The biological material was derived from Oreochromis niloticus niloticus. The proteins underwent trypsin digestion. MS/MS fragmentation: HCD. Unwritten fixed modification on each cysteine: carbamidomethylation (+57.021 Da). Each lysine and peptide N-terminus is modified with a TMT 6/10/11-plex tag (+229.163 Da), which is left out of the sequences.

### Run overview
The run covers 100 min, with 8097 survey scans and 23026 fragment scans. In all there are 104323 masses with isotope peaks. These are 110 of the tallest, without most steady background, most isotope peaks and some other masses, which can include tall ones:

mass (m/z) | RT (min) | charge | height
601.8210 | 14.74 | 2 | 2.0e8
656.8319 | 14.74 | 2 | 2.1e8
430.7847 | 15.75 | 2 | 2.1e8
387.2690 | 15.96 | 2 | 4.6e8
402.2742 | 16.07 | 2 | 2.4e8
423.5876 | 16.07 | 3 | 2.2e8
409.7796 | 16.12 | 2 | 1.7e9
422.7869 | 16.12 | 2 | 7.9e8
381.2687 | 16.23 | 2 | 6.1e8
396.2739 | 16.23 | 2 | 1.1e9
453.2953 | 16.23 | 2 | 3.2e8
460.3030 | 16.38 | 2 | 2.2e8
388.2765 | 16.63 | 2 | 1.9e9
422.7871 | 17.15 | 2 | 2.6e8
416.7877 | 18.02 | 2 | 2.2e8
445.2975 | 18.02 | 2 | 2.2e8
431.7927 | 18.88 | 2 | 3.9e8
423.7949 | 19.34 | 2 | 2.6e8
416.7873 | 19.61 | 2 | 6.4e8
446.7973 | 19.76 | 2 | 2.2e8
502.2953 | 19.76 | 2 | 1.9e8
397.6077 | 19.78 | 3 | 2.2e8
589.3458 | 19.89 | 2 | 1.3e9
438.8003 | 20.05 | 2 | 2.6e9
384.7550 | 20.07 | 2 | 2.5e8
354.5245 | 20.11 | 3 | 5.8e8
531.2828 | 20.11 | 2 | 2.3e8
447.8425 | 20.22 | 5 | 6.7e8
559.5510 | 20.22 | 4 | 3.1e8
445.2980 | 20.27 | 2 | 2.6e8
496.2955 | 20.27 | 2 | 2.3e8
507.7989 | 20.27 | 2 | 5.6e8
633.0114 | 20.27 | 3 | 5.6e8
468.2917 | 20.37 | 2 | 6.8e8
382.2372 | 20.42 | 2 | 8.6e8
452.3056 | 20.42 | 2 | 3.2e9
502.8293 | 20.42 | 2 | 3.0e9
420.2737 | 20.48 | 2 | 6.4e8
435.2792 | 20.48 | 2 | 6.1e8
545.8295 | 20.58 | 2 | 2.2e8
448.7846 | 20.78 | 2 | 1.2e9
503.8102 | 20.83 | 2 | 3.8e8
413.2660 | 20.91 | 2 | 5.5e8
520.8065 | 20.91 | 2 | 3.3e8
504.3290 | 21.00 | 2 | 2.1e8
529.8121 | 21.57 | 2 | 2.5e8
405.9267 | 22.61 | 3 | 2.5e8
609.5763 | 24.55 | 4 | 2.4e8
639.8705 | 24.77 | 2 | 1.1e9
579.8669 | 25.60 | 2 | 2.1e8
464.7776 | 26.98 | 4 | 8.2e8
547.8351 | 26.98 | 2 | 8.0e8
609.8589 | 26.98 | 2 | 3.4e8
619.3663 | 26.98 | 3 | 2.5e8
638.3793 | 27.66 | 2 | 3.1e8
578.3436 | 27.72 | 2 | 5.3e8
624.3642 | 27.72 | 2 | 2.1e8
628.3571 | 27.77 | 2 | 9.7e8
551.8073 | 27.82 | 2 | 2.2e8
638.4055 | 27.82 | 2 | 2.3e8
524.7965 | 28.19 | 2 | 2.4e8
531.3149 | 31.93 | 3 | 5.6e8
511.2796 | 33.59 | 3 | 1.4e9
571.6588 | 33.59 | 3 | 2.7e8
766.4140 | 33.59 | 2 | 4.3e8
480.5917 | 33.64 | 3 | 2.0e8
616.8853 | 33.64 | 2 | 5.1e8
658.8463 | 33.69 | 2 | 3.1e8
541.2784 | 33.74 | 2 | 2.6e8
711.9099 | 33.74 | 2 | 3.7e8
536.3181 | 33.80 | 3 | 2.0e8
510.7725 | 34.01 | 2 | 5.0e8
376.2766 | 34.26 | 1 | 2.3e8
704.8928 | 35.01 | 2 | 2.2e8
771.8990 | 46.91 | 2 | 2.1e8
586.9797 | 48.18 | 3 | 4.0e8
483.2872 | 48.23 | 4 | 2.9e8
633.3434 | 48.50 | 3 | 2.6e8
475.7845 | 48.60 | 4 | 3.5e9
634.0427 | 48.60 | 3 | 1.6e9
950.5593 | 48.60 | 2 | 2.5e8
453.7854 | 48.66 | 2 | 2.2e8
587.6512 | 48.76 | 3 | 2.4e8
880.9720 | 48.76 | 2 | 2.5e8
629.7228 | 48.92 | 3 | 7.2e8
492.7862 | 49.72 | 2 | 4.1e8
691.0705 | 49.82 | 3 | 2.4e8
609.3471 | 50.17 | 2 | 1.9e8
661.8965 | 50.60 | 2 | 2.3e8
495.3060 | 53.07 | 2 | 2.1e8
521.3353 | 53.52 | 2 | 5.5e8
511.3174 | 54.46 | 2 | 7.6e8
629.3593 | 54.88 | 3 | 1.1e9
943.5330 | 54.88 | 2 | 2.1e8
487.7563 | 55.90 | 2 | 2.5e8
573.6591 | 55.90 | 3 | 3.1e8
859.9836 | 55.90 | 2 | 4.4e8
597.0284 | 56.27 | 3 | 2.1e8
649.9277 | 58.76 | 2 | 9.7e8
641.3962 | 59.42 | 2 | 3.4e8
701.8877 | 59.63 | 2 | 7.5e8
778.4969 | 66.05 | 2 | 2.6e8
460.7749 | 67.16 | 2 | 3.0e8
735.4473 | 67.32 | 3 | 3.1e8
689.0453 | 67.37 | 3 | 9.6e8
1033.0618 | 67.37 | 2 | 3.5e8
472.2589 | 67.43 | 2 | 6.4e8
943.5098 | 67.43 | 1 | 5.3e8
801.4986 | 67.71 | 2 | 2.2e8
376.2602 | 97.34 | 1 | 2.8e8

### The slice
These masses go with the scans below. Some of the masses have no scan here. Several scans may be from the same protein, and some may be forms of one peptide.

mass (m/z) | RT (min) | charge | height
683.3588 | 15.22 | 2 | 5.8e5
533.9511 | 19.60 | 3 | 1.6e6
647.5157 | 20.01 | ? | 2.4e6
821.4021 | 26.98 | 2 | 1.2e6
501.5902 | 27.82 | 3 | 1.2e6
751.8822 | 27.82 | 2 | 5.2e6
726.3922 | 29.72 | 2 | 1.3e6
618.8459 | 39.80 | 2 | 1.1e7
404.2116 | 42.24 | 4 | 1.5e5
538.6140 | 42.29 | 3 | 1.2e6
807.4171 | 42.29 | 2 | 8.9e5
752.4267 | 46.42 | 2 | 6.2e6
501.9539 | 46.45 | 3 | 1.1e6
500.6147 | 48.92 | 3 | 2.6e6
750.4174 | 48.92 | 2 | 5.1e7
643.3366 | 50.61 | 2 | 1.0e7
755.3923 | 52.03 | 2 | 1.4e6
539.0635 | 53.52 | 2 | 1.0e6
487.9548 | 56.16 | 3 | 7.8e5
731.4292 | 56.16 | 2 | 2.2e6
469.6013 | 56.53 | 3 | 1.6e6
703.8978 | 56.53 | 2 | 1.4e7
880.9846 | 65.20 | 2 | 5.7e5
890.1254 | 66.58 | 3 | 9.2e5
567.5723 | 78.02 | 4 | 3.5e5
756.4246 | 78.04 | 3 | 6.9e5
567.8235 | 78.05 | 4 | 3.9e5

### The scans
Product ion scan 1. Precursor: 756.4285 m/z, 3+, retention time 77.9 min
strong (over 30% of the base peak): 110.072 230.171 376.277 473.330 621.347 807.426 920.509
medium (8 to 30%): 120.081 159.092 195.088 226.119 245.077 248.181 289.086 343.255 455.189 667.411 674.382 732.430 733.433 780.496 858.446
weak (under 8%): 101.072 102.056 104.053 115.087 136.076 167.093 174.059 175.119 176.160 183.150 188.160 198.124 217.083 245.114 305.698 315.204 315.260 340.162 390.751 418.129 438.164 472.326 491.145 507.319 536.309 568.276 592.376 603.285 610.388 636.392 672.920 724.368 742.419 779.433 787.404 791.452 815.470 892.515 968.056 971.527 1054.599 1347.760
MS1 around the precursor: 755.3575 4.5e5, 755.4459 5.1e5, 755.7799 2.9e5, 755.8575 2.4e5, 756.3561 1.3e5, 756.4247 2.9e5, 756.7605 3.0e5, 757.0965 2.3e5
Fragment ions:
y1 +K: 376.277
y2 +P: 473.330
y3 +H: 610.388
y3^2: 305.698
y4 +G: 667.411
y5 +L: 780.496
y5^2: 390.751
y10: 1347.760
y10^2: 674.382
b1 +I: 343.255
b3 +YD: 621.347
b4 +W: 807.426
b5 +I: 920.509
y3-H2O: 592.376
a1: 315.260
a4: 779.433
a5: 892.515
int. GH-CO: 167.093
int. GH: 195.088
int. PQ-CO: 198.124
int. PQ: 226.119
int. PQN: 340.162
int. PQND: 455.189
int. PQNDL: 568.276
immonium Q: 101.072
immonium H: 110.072
immonium Y: 136.076
immonium W: 159.092
cleaved tag: 230.171
Proposed peptides:
- IYDWIPQNDLLGHPK [0.99]

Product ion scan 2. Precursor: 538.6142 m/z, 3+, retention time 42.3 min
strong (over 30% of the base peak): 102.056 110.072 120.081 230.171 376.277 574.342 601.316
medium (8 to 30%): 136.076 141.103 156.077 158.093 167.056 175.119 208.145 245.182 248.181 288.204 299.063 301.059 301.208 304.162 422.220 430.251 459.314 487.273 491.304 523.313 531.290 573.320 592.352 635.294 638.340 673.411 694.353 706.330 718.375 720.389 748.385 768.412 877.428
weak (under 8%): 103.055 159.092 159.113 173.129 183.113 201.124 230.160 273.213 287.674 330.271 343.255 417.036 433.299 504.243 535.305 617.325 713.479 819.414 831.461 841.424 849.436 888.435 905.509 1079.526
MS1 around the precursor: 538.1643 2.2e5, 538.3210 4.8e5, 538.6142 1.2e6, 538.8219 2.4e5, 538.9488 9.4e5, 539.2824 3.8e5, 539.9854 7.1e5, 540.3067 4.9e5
Fragment ions:
y1 +K: 376.277
y2 +M(+15.99): 523.313
y3 +D: 638.340
b1 +A: 301.208
b2 +E: 430.251
b3 +G: 487.273
b4 +N: 601.316
b5 +F: 748.385
b6 +E: 877.428
y2-CH4SO: 459.314
y3-CH4SO: 574.342
y4-CH4SO: 673.411
y4-NH3: 720.389
a1: 273.213
a4: 573.320
a6: 849.436
immonium E: 102.056
immonium F: 120.081
cleaved tag: 230.171
Proposed peptides:
- AEGNFEVDM(+15.99)K [0.99]

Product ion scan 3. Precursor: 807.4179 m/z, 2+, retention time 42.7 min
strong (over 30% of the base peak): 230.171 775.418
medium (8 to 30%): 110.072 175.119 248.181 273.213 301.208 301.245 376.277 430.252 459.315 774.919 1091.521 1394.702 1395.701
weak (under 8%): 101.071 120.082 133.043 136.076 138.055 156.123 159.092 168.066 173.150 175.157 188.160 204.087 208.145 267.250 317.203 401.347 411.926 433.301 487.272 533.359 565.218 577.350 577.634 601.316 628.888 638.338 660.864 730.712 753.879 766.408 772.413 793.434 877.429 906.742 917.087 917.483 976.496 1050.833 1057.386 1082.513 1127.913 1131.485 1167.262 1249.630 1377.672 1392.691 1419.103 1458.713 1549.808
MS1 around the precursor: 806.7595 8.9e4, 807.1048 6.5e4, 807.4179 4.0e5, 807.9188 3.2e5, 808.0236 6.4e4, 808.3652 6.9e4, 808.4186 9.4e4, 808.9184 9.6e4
Same neutral mass as scan 2, in a different charge state and at about the same time. The peaks in common include that scan's b1, b2, b3, b4, b6, y1 and y3.
Fragment ions:
y1 +K: 376.277
y3 +DM(+15.99): 638.338
b1 +A: 301.208
b2 +E: 430.252
b3 +G: 487.272
b4 +N: 601.316
b6 +FE: 877.429
b7 +V: 976.496
b8 +D: 1091.521
y2-CH4SO: 459.315
y9-CH4SO: 1249.630
a1: 273.213
p-CH4SO^2: 775.418
immonium F: 120.082
cleaved tag: 230.171
Proposed peptides:
- AEGNFEVDM(+15.99)K [0.99]

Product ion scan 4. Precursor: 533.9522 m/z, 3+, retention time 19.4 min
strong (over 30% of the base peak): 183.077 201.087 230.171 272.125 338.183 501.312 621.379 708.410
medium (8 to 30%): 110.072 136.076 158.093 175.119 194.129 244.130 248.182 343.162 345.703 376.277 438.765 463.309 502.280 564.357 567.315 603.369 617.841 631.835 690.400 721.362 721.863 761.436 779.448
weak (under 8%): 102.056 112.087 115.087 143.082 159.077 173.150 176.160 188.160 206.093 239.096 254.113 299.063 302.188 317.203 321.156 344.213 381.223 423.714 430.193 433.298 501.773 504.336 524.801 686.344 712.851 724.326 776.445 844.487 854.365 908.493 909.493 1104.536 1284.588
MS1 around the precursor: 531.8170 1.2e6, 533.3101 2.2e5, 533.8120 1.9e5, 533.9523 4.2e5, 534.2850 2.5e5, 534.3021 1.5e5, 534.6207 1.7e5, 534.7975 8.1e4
Fragment ions:
y1 +R: 175.119
y2 +Y: 338.183
y6: 724.326
b1 +S: 317.203
b4^2 +SKD: 438.765
b7^2 +EAG: 567.315
b8^2 +E: 631.835
y1-NH3: 158.093
y2-NH3: 321.156
y4-NH3^2: 254.113
immonium E: 102.056
immonium R-NH3: 112.087
immonium Y: 136.076
cleaved tag: 230.171
Proposed peptides:
- SSKDEAGEYR [0.70]
- something else [0.30]

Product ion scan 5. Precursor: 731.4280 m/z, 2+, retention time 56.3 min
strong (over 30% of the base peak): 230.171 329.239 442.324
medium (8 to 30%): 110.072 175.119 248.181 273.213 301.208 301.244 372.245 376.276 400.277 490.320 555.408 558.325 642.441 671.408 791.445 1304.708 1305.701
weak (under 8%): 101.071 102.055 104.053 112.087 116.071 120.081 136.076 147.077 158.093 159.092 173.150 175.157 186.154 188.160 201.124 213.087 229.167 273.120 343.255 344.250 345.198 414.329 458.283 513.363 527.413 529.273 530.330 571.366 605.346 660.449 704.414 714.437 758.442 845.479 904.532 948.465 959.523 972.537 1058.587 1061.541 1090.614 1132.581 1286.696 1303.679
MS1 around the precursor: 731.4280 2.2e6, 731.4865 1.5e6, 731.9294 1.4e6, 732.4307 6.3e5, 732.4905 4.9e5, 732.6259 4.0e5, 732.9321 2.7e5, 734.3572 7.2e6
Fragment ions:
y1 +K: 376.276
y2 +N: 490.320
y3 +N(+0.98): 605.346
y4 +V: 704.414
y5 +S: 791.445
y6 +I: 904.532
y7 +W: 1090.614
b1 +A: 301.208
b2 +A: 372.245
b3 +W: 558.325
b4 +I: 671.408
b5 +S: 758.442
b7 +VN(+0.98): 972.537
a1: 273.213
a2: 344.250
a3: 530.330
immonium W: 159.092
cleaved tag: 230.171
Proposed peptides:
- AAWISVN(+0.98)NK [0.99]

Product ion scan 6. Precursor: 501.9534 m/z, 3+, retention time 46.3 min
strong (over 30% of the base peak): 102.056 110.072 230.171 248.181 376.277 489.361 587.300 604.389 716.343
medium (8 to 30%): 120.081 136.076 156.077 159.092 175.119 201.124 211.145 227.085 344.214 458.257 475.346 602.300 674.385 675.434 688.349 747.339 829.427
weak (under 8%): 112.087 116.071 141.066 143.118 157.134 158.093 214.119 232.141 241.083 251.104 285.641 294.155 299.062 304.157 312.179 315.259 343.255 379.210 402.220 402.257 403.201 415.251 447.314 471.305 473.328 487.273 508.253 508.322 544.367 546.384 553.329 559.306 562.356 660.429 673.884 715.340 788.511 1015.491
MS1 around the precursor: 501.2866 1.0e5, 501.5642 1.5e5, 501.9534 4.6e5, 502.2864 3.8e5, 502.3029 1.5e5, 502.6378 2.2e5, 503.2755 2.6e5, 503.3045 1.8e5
Fragment ions:
y1 +K: 376.277
y2 +I: 489.361
y3 +D: 604.389
y5 +LA: 788.511
b1 +N: 344.214
b2 +N: 458.257
b3 +E: 587.300
b4 +E: 716.343
b5 +L: 829.427
b7 +AD: 1015.491
a3: 559.306
a4: 688.349
immonium E: 102.056
cleaved tag: 230.171
Proposed peptides:
- NNEELADIK [0.99]

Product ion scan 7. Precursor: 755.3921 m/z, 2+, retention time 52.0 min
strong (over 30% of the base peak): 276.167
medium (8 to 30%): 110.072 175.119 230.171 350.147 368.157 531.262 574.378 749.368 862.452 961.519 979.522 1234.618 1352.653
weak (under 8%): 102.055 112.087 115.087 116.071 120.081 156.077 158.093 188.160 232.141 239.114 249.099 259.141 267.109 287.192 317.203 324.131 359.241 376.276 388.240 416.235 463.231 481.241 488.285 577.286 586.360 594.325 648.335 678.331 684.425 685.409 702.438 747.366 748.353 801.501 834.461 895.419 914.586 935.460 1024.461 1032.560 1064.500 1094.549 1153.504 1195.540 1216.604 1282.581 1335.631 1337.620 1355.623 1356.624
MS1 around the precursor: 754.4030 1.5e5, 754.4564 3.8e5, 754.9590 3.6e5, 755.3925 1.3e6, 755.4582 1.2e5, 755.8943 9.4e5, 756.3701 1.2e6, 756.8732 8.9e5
Fragment ions:
y1 +R: 175.119
y2 +T: 276.167
y6: 648.335
y9 +FAI: 979.522
y10 +D: 1094.549
b1 +G: 287.192
b2 +E: 416.235
b3 +D: 531.262
b4 +F: 678.331
b5 +A: 749.368
b6 +I: 862.452
b7 +V: 961.519
b8 +A: 1032.560
b10 +SD: 1234.618
y1-NH3: 158.093
y2-NH3: 259.141
b10-H2O: 1216.604
a2: 388.240
a6: 834.461
immonium E: 102.055
immonium R-NH3: 112.087
immonium F: 120.081
cleaved tag: 230.171
Proposed peptides:
- GEDFAIVASDTR [0.99]

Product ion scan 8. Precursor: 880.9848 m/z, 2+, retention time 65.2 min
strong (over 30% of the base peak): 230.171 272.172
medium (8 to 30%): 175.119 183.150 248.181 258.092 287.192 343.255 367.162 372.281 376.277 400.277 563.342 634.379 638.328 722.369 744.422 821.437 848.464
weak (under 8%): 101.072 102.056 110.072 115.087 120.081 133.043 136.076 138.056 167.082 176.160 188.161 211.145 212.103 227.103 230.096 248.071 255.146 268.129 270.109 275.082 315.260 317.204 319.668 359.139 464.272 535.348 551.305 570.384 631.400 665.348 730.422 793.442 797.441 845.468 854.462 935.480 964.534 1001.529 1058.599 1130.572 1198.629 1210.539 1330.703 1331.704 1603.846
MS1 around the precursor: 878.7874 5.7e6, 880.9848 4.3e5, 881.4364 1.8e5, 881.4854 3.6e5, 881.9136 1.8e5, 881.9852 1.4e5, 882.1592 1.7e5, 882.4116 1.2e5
Fragment ions:
y4: 631.400
y7 +GFE: 964.534
y9 +AY: 1198.629
b1 +G: 287.192
b2 +I: 400.277
b3 +Y: 563.342
b4 +A: 634.379
b5 +Y: 797.441
b6 +G: 854.462
b7 +F: 1001.529
b8 +E: 1130.572
b9^2 +K: 744.422
a2: 372.281
a3: 535.348
immonium E: 102.056
immonium F: 120.081
immonium Y: 136.076
cleaved tag: 230.171
Proposed peptides:
- GIYAYGFEKPSA [0.99]

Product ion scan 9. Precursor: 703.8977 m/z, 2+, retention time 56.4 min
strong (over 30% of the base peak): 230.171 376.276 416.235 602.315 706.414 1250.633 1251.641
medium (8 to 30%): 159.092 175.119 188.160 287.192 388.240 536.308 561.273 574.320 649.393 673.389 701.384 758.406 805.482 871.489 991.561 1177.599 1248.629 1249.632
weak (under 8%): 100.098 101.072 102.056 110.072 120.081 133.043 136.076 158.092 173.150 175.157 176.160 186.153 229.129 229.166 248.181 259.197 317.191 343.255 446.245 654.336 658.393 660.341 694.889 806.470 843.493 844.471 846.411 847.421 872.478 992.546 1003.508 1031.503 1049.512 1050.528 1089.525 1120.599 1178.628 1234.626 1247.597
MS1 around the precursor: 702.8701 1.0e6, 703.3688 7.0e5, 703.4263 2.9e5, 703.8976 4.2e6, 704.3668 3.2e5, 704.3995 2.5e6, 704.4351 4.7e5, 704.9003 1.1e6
Fragment ions:
y1 +K: 376.276
y2 +C: 536.308
y3 +L: 649.393
y4 +G: 706.414
y5 +V: 805.482
y6 +W: 991.561
y7 +E: 1120.599
b1 +G: 287.192
b2 +E: 416.235
b3 +W: 602.315
b4 +V: 701.384
b5 +G: 758.406
b6 +L: 871.489
a1: 259.197
a2: 388.240
a3: 574.320
a4: 673.389
a6: 843.493
p-H2O^2: 694.889
immonium E: 102.056
immonium C(cam): 133.043
immonium W: 159.092
cleaved tag: 230.171
Proposed peptides:
- GEWVGLCK [0.99]

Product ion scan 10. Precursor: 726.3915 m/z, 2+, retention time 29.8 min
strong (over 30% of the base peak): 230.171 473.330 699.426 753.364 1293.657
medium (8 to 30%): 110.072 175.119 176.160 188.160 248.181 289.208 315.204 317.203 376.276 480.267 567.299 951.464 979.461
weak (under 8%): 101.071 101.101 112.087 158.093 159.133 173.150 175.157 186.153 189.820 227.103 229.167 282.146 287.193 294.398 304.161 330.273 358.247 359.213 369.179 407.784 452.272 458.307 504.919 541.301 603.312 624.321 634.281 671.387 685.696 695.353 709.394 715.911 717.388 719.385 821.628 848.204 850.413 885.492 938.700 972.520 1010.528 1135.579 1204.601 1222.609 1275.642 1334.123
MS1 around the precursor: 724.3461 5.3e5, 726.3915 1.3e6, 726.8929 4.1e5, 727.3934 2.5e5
Fragment ions:
y1 +K: 376.276
y2 +P: 473.330
y4 +PE: 699.426
y6 +GE: 885.492
y7 +S: 972.520
y8 +Y: 1135.579
b1 +S: 317.203
b2 +Y: 480.267
b3 +S: 567.299
b4 +G: 624.321
b5 +E: 753.364
b6 +P: 850.413
b7 +E: 979.461
a1: 289.208
a2: 452.272
a7: 951.464
p-H2O^2: 717.388
int. EP: 227.103
cleaved tag: 230.171
Proposed peptides:
- SYSGEPEPK [0.99]

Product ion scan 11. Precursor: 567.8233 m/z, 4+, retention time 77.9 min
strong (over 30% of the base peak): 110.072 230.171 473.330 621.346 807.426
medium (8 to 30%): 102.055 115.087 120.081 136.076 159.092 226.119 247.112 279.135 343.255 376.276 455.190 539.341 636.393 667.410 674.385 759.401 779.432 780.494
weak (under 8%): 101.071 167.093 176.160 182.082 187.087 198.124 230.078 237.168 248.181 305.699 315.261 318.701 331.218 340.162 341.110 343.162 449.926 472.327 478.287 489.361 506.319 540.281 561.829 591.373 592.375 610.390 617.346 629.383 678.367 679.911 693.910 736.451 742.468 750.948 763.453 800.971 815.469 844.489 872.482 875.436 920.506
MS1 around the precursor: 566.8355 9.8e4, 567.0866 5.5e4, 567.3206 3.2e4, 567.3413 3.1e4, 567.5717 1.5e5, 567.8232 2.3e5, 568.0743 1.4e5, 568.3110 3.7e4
Fragment ions:
y1 +K: 376.276
y2 +P: 473.330
y2^2: 237.168
y3 +H: 610.390
y3^2: 305.699
y4 +G: 667.410
y5 +L: 780.494
y8^2 +NDL: 561.829
y10^2 +PQ: 674.385
y10^3: 449.926
b1 +I: 343.255
b2 +Y: 506.319
b3 +D: 621.346
b4 +W: 807.426
b5 +I: 920.506
y3-H2O: 592.375
y9-NH3^2: 617.346
y13-H2O^2: 872.482
a1: 315.261
a4: 779.432
int. PQ-CO: 198.124
int. PQ: 226.119
int. ND: 230.078
int. PQN: 340.162
int. NDL: 343.162
int. PQND: 455.190
immonium Q: 101.071
immonium H: 110.072
immonium Y: 136.076
immonium W: 159.092
cleaved tag: 230.171
Proposed peptides:
- IYDWIPQNDLLGHPK isolated at M+1 [0.99]

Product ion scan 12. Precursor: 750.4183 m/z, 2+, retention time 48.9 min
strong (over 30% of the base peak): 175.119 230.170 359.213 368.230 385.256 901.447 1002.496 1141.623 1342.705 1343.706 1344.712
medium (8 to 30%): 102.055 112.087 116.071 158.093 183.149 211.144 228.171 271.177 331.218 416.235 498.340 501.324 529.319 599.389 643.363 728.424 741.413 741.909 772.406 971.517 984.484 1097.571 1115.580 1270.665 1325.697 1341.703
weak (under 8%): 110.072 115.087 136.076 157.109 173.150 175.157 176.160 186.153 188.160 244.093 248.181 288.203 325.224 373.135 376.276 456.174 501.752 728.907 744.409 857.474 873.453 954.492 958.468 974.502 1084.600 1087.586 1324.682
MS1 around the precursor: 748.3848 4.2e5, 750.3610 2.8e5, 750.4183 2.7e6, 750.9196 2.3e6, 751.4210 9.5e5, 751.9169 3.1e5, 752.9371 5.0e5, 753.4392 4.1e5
Fragment ions:
y1 +R: 175.119
y2 +L: 288.203
y3 +P: 385.256
y4 +I: 498.340
y5 +T: 599.389
y6 +E: 728.424
y7 +E: 857.474
y8 +N: 971.517
y9 +I: 1084.600
y10 +G: 1141.623
b1 +E: 359.213
b2 +G: 416.235
b3 +I: 529.319
b4 +N: 643.363
b5 +E: 772.406
b6 +E: 901.447
b7 +T: 1002.496
b8 +I: 1115.580
y1-H2O: 157.109
y1-NH3: 158.093
y2-NH3: 271.177
y3-NH3: 368.230
y8-NH3: 954.492
b7-H2O: 984.484
b8-H2O: 1097.571
a1: 331.218
a3: 501.324
a5: 744.409
a6: 873.453
a7: 974.502
a8: 1087.586
p-H2O^2: 741.413
p-NH3^2: 741.909
int. IP-CO: 183.149
int. IP: 211.144
int. NE: 244.093
int. NEE: 373.135
immonium E: 102.055
immonium R-NH3: 112.087
cleaved tag: 230.170
Proposed peptides:
- EGINEETIPLR [0.99]

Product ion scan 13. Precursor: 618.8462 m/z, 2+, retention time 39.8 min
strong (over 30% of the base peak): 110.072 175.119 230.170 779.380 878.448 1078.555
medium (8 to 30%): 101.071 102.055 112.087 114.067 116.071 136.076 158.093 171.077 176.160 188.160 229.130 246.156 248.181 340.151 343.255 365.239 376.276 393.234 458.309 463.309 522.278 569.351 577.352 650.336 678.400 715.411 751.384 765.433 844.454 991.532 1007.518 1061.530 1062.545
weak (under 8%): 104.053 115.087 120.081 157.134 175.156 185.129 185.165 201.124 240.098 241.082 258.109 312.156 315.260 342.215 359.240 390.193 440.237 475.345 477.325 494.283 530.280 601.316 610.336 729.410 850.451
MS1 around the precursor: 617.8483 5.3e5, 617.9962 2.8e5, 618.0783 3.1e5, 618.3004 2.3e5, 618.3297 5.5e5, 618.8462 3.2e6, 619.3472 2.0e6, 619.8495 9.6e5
Fragment ions:
y1 +R: 175.119
y2 +A: 246.156
y3 +L: 359.240
y4 +V: 458.309
y6 +QE: 715.411
y7 +E: 844.454
b1 +Y: 393.234
b2 +E: 522.278
b3 +Q: 650.336
b4 +E: 779.380
b5 +V: 878.448
b6 +L: 991.532
y1-NH3: 158.093
y2-NH3: 229.130
y3-NH3: 342.215
a1: 365.239
a2: 494.283
a4: 751.384
a5: 850.451
p-NH3^2: 610.336
immonium Q: 101.071
immonium E: 102.055
immonium R-NH3: 112.087
immonium Y: 136.076
cleaved tag: 230.170
Proposed peptides:
- YEQEVLAR [0.98]

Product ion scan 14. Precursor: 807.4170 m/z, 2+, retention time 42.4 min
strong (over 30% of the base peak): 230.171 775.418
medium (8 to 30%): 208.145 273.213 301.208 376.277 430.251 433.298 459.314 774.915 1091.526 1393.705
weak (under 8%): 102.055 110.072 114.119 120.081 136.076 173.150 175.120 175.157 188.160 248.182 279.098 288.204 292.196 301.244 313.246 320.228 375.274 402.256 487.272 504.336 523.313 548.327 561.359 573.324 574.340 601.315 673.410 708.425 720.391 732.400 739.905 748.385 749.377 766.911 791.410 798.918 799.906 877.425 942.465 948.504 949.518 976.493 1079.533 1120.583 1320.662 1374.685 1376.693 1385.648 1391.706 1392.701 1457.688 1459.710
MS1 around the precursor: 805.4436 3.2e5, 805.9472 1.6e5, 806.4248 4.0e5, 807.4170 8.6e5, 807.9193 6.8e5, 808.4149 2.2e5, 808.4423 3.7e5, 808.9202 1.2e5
The same neutral mass as scan 2, at another charge and at about the same time. Shared peaks include scan 2's b1, b2, b3, b4, b5, b6, y1 and y2.
Fragment ions:
y1 +K: 376.277
y2 +M(+15.99): 523.313
b1 +A: 301.208
b2 +E: 430.251
b3 +G: 487.272
b4 +N: 601.315
b5 +F: 748.385
b6 +E: 877.425
b7 +V: 976.493
b8 +D: 1091.526
y2-CH4SO: 459.314
y3-CH4SO: 574.340
y4-CH4SO: 673.410
y6-CH4SO: 949.518
y8-CH4SO: 1120.583
a1: 273.213
a2: 402.256
a4: 573.324
a5: 720.391
a7: 948.504
p-CH4SO^2: 775.418
immonium E: 102.055
immonium F: 120.081
cleaved tag: 230.171
Proposed peptides:
- AEGNFEVDM(+15.99)K [0.99]

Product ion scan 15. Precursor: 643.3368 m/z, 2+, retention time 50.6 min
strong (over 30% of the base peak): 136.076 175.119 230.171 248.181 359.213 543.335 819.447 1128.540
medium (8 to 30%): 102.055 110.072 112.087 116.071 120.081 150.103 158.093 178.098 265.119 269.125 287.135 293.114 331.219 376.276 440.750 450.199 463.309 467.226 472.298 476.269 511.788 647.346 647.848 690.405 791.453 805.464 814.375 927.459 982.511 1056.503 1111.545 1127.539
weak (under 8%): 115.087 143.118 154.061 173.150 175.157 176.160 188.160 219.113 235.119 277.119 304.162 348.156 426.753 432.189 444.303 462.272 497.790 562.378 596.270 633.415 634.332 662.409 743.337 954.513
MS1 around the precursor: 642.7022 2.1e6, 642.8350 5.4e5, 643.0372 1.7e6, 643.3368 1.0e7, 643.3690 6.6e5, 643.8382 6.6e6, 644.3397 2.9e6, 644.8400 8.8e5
Fragment ions:
y1 +R: 175.119
y2 +E: 304.162
y3 +Y: 467.226
y4 +E: 596.270
y5 +F: 743.337
y6 +A: 814.375
y7 +I: 927.459
b1 +E: 359.213
b2 +I: 472.298
b3 +A: 543.335
b4 +F: 690.405
b5 +E: 819.447
b6 +Y: 982.511
b7 +E: 1111.545
y1-NH3: 158.093
y2-NH3: 287.135
y3-NH3: 450.199
a1: 331.219
a2: 444.303
a4: 662.409
a5: 791.453
a6: 954.513
p-H2O^2: 634.332
int. AF: 219.113
int. EY-CO: 265.119
int. FE: 277.119
int. EY: 293.114
int. AFE: 348.156
immonium E: 102.055
immonium R-NH3: 112.087
immonium F: 120.081
immonium Y: 136.076
cleaved tag: 230.171
Proposed peptides:
- EIAFEYER [0.99]

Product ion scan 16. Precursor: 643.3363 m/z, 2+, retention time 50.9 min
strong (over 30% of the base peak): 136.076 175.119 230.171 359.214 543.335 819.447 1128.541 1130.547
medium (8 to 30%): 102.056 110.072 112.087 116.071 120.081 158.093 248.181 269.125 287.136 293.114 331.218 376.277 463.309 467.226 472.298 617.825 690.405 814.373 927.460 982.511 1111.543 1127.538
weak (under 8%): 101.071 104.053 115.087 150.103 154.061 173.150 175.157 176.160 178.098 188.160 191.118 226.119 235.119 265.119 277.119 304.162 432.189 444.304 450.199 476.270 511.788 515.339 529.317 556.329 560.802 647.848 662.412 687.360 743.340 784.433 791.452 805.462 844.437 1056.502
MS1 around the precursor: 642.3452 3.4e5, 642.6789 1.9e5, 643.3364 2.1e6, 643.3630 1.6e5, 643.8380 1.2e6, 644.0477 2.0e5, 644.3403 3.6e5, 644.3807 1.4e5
The same precursor as scan 15 and at about the same time. Shared peaks include that scan's b5, b6, y1, y2, y3, y5, y6 and y7.
Fragment ions:
y1 +R: 175.119
y2 +E: 304.162
y3 +Y: 467.226
y5 +FE: 743.340
y6 +A: 814.373
y7 +I: 927.460
b1 +E: 359.214
b2 +I: 472.298
b3 +A: 543.335
b4 +F: 690.405
b5 +E: 819.447
b6 +Y: 982.511
y1-NH3: 158.093
y2-NH3: 287.136
y3-NH3: 450.199
a1: 331.218
a2: 444.304
a3: 515.339
a4: 662.412
a5: 791.452
int. EY-CO: 265.119
int. FE: 277.119
int. EY: 293.114
immonium E: 102.056
immonium R-NH3: 112.087
immonium F: 120.081
immonium Y: 136.076
cleaved tag: 230.171
Proposed peptides:
- EIAFEYER [0.99]

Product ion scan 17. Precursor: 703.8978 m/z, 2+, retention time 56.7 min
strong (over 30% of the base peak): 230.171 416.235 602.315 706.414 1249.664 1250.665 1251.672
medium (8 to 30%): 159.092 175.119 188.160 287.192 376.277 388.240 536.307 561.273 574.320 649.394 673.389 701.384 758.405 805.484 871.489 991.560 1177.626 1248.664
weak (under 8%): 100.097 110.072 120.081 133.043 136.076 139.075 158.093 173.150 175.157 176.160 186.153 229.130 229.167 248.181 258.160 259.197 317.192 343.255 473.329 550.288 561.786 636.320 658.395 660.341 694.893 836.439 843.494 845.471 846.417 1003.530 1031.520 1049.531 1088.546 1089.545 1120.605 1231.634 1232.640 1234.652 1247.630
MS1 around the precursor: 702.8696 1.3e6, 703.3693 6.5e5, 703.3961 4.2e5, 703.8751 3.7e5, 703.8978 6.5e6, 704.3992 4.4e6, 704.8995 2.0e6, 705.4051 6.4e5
The same precursor as scan 9 and at about the same time. The peaks in common include that scan's b6, y1, y2, y3, y4, y5, y6 and y7.
Fragment ions:
y1 +K: 376.277
y2 +C: 536.307
y3 +L: 649.394
y4 +G: 706.414
y5 +V: 805.484
y6 +W: 991.560
y7 +E: 1120.605
b1 +G: 287.192
b2 +E: 416.235
b3 +W: 602.315
b4 +V: 701.384
b5 +G: 758.405
b6 +L: 871.489
b7 +C: 1031.520
a1: 259.197
a2: 388.240
a3: 574.320
a4: 673.389
a6: 843.494
a7: 1003.530
p-H2O^2: 694.893
immonium C(cam): 133.043
immonium W: 159.092
cleaved tag: 230.171
Proposed peptides:
- GEWVGLCK [0.99]

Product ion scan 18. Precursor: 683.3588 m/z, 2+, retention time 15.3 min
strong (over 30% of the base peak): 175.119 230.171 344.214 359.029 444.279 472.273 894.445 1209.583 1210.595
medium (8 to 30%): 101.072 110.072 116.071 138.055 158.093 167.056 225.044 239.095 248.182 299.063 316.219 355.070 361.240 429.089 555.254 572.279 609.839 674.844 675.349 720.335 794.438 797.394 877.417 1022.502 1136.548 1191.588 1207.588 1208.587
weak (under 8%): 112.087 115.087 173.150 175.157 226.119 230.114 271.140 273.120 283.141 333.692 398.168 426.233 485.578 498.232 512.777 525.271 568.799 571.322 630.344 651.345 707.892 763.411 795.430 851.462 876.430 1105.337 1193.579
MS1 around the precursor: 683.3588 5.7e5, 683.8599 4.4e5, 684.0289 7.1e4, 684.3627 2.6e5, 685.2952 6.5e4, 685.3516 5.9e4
Fragment ions:
y1 +R: 175.119
y5: 572.279
y7 +PQ: 797.394
y8 +P: 894.445
y9 +Q: 1022.502
b1 +N: 344.214
b2 +Q: 472.273
b5 +PPQ: 794.438
b6 +G: 851.462
b9 +PQD: 1191.588
y1-NH3: 158.093
y2-NH3: 273.120
y4-NH3: 498.232
y5-NH3: 555.254
y8-H2O: 876.430
y8-NH3: 877.417
a1: 316.219
a2: 444.279
p-NH3^2: 674.844
int. QP: 226.119
int. PQG: 283.141
int. GPQD: 398.168
immonium Q: 101.072
immonium R-NH3: 112.087
cleaved tag: 230.171
p-NH3^2 M+1: 675.349
Proposed peptides:
- NQPPQGPQDR [0.99]

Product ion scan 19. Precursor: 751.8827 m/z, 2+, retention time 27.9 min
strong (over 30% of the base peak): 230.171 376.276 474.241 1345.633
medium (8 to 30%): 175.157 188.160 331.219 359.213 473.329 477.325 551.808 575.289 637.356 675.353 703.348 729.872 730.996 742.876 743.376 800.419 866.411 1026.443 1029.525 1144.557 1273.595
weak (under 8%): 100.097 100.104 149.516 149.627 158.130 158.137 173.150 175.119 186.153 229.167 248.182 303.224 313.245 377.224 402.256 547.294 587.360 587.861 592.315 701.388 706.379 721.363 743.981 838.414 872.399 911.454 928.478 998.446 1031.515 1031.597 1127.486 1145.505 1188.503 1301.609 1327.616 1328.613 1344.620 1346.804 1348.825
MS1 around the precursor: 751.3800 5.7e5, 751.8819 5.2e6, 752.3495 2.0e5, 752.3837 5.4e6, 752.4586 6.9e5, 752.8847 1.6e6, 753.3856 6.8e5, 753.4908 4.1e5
Fragment ions:
y1 +K: 376.276
y2 +T: 477.325
y3 +C: 637.356
y4 +Y: 800.419
y5 +Q: 928.478
y6 +T: 1029.525
y7 +D: 1144.557
b1 +E: 359.213
b2 +D: 474.241
b3 +T: 575.289
b4 +Q: 703.348
b5 +Y: 866.411
b6 +C: 1026.443
b7 +T: 1127.486
y5-NH3: 911.454
a1: 331.219
a3: 547.294
a4: 675.353
a5: 838.414
a6: 998.446
p-H2O^2: 742.876
p-NH3^2: 743.376
cleaved tag: 230.171
Proposed peptides:
- EDTQYCTK [0.99]

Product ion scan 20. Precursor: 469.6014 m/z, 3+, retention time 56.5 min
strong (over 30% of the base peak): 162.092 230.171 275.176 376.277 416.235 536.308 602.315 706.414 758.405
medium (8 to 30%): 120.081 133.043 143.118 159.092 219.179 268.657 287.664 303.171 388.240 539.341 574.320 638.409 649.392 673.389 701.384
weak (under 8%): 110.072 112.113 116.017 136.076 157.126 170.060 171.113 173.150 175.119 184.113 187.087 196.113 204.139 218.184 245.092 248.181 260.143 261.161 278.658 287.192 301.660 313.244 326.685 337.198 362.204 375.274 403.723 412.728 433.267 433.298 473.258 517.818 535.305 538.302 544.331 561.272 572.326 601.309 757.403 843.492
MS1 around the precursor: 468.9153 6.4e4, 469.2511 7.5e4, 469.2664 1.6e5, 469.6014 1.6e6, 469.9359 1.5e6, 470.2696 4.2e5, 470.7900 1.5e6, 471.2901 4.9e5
The same neutral mass as scan 17, at another charge and at about the same time. Shared peaks include scan 17's b2, b3, b4, b5, y1, y2, y3 and y4.
Fragment ions:
y1 +K: 376.277
y2 +C: 536.308
y2^2: 268.657
y3 +L: 649.392
y4 +G: 706.414
b1 +G: 287.192
b2 +E: 416.235
b3 +W: 602.315
b4 +V: 701.384
b5 +G: 758.405
y2-NH3^2: 260.143
a2: 388.240
a3: 574.320
a4: 673.389
int. GL-CO: 143.118
int. GL: 171.113
immonium C(cam): 133.043
immonium W: 159.092
cleaved tag: 230.171
Proposed peptides:
- GEWVGLCK [0.99]

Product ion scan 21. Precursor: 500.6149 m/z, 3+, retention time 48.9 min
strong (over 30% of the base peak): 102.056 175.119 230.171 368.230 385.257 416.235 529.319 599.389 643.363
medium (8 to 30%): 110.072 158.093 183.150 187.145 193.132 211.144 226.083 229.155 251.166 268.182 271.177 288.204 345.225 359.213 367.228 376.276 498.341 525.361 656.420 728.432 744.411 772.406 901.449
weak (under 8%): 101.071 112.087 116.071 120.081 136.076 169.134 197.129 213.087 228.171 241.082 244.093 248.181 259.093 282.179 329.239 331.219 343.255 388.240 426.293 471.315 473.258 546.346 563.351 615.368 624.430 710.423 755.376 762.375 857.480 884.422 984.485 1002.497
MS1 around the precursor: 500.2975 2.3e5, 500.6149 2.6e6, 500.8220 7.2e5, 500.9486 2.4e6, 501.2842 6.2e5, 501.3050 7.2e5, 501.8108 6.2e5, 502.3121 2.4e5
Same neutral mass as scan 12, at another charge and at about the same time. Shared peaks include scan 12's b7, y1, y2, y3, y4, y5, y6 and y7.
Fragment ions:
y1 +R: 175.119
y2 +L: 288.204
y3 +P: 385.257
y3^2: 193.132
y4 +I: 498.341
y5 +T: 599.389
y6 +E: 728.432
y7 +E: 857.480
b1 +E: 359.213
b2 +G: 416.235
b3 +I: 529.319
b4 +N: 643.363
b5 +E: 772.406
b6 +E: 901.449
b7 +T: 1002.497
y1-NH3: 158.093
y2-NH3: 271.177
y3-NH3: 368.230
y6-H2O: 710.423
b5-NH3: 755.376
b6-NH3: 884.422
b7-H2O: 984.485
a1: 331.219
a2: 388.240
a4: 615.368
a5: 744.411
int. IP-CO: 183.150
int. IP: 211.144
int. NE-H2O: 226.083
int. EE-H2O: 241.082
int. NE: 244.093
int. EE: 259.093
immonium E: 102.056
immonium R-NH3: 112.087
cleaved tag: 230.171
Proposed peptides:
- EGINEETIPLR [0.99]

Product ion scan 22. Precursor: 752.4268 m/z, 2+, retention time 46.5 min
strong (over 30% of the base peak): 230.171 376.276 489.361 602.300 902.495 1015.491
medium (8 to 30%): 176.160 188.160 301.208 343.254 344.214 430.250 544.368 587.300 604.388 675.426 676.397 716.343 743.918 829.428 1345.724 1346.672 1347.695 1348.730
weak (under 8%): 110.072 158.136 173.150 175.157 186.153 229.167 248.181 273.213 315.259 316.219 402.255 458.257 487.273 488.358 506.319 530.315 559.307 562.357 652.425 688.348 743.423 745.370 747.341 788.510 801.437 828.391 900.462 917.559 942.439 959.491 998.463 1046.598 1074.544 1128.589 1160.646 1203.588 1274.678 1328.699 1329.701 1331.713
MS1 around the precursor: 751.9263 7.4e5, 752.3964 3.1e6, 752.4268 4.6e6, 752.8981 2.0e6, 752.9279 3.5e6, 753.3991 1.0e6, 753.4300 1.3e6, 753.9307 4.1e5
The same neutral mass as scan 6, at another charge and at about the same time. The peaks in common include that scan's b3, b4, b5, b7, y1, y2, y3 and y5.
Fragment ions:
y1 +K: 376.276
y2 +I: 489.361
y3 +D: 604.388
y4 +A: 675.426
y5 +L: 788.510
y6 +E: 917.559
y7 +E: 1046.598
y8 +N: 1160.646
b1 +N: 344.214
b2 +N: 458.257
b3 +E: 587.300
b4 +E: 716.343
b5 +L: 829.428
b6 +A: 900.462
b7 +D: 1015.491
b7-NH3: 998.463
a1: 316.219
a3: 559.307
a4: 688.348
a5: 801.437
p-H2O^2: 743.423
p-NH3^2: 743.918
cleaved tag: 230.171
Proposed peptides:
- NNEELADIK [0.99]

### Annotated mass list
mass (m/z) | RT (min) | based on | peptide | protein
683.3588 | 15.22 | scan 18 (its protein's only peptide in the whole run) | NQPPQGPQDR | RBM33 (rests on one peptide)
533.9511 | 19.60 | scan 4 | SSKDEAGEYR (uncertain) | NEFL, if the peptide is right
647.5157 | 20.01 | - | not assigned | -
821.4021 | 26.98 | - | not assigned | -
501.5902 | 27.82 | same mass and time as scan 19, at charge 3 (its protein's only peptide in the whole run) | EDTQYCTK | FHL5 (rests on one peptide)
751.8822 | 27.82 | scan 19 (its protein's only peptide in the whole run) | EDTQYCTK | FHL5 (rests on one peptide)
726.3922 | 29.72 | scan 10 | SYSGEPEPK | ANXA2
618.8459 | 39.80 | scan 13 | YEQEVLAR | NEFL
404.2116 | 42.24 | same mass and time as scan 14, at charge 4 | AEGNFEVDM(+15.99)K | Mannose-binding protein C (A0A669BSH9)
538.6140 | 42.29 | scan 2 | AEGNFEVDM(+15.99)K | Mannose-binding protein C (A0A669BSH9)
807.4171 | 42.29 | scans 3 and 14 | AEGNFEVDM(+15.99)K | Mannose-binding protein C (A0A669BSH9)
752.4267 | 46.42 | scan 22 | NNEELADIK | ANXA2
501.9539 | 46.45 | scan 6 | NNEELADIK | ANXA2
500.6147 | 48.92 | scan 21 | EGINEETIPLR | PSMB1
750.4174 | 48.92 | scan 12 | EGINEETIPLR | PSMB1
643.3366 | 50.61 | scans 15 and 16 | EIAFEYER | ANXA2
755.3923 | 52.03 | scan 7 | GEDFAIVASDTR | PSMB1
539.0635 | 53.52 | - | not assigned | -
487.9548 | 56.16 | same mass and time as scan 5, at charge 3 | AAWISVN(+0.98)NK | Mannose-binding protein C (A0A669BSH9)
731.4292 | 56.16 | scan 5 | AAWISVN(+0.98)NK | Mannose-binding protein C (A0A669BSH9)
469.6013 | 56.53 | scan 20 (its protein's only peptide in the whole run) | GEWVGLCK | rps12 (rests on one peptide)
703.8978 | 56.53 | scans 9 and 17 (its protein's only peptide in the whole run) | GEWVGLCK | rps12 (rests on one peptide)
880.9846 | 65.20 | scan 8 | GIYAYGFEKPSA | eif4a1a
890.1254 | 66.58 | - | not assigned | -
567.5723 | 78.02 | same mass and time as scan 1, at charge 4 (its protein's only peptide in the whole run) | IYDWIPQNDLLGHPK | glucuronosyltransferase (A0A669B9N9) (rests on one peptide)
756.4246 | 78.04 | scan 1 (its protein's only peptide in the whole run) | IYDWIPQNDLLGHPK | glucuronosyltransferase (A0A669B9N9) (rests on one peptide)
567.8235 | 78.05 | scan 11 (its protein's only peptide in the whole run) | IYDWIPQNDLLGHPK isolated at M+1 | glucuronosyltransferase (A0A669B9N9) (rests on one peptide)

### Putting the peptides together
- Scans 2, 3, 5 and 14: 2 peptides of Mannose-binding protein C (LOC109194373, A0A669BSH9). These scans cover residues 162-170 and 172-181 of its 229 residues.
- Scans 6, 10, 15, 16 and 22: 3 peptides of Annexin (ANXA2, A0A669F038). These scans cover residues 14-22, 69-76 and 135-143 of its 411 residues.
- Scans 7, 12 and 21: 2 peptides of Proteasome subunit beta (PSMB1, I3KK74). These scans cover residues 39-50 and 223-233 of its 235 residues.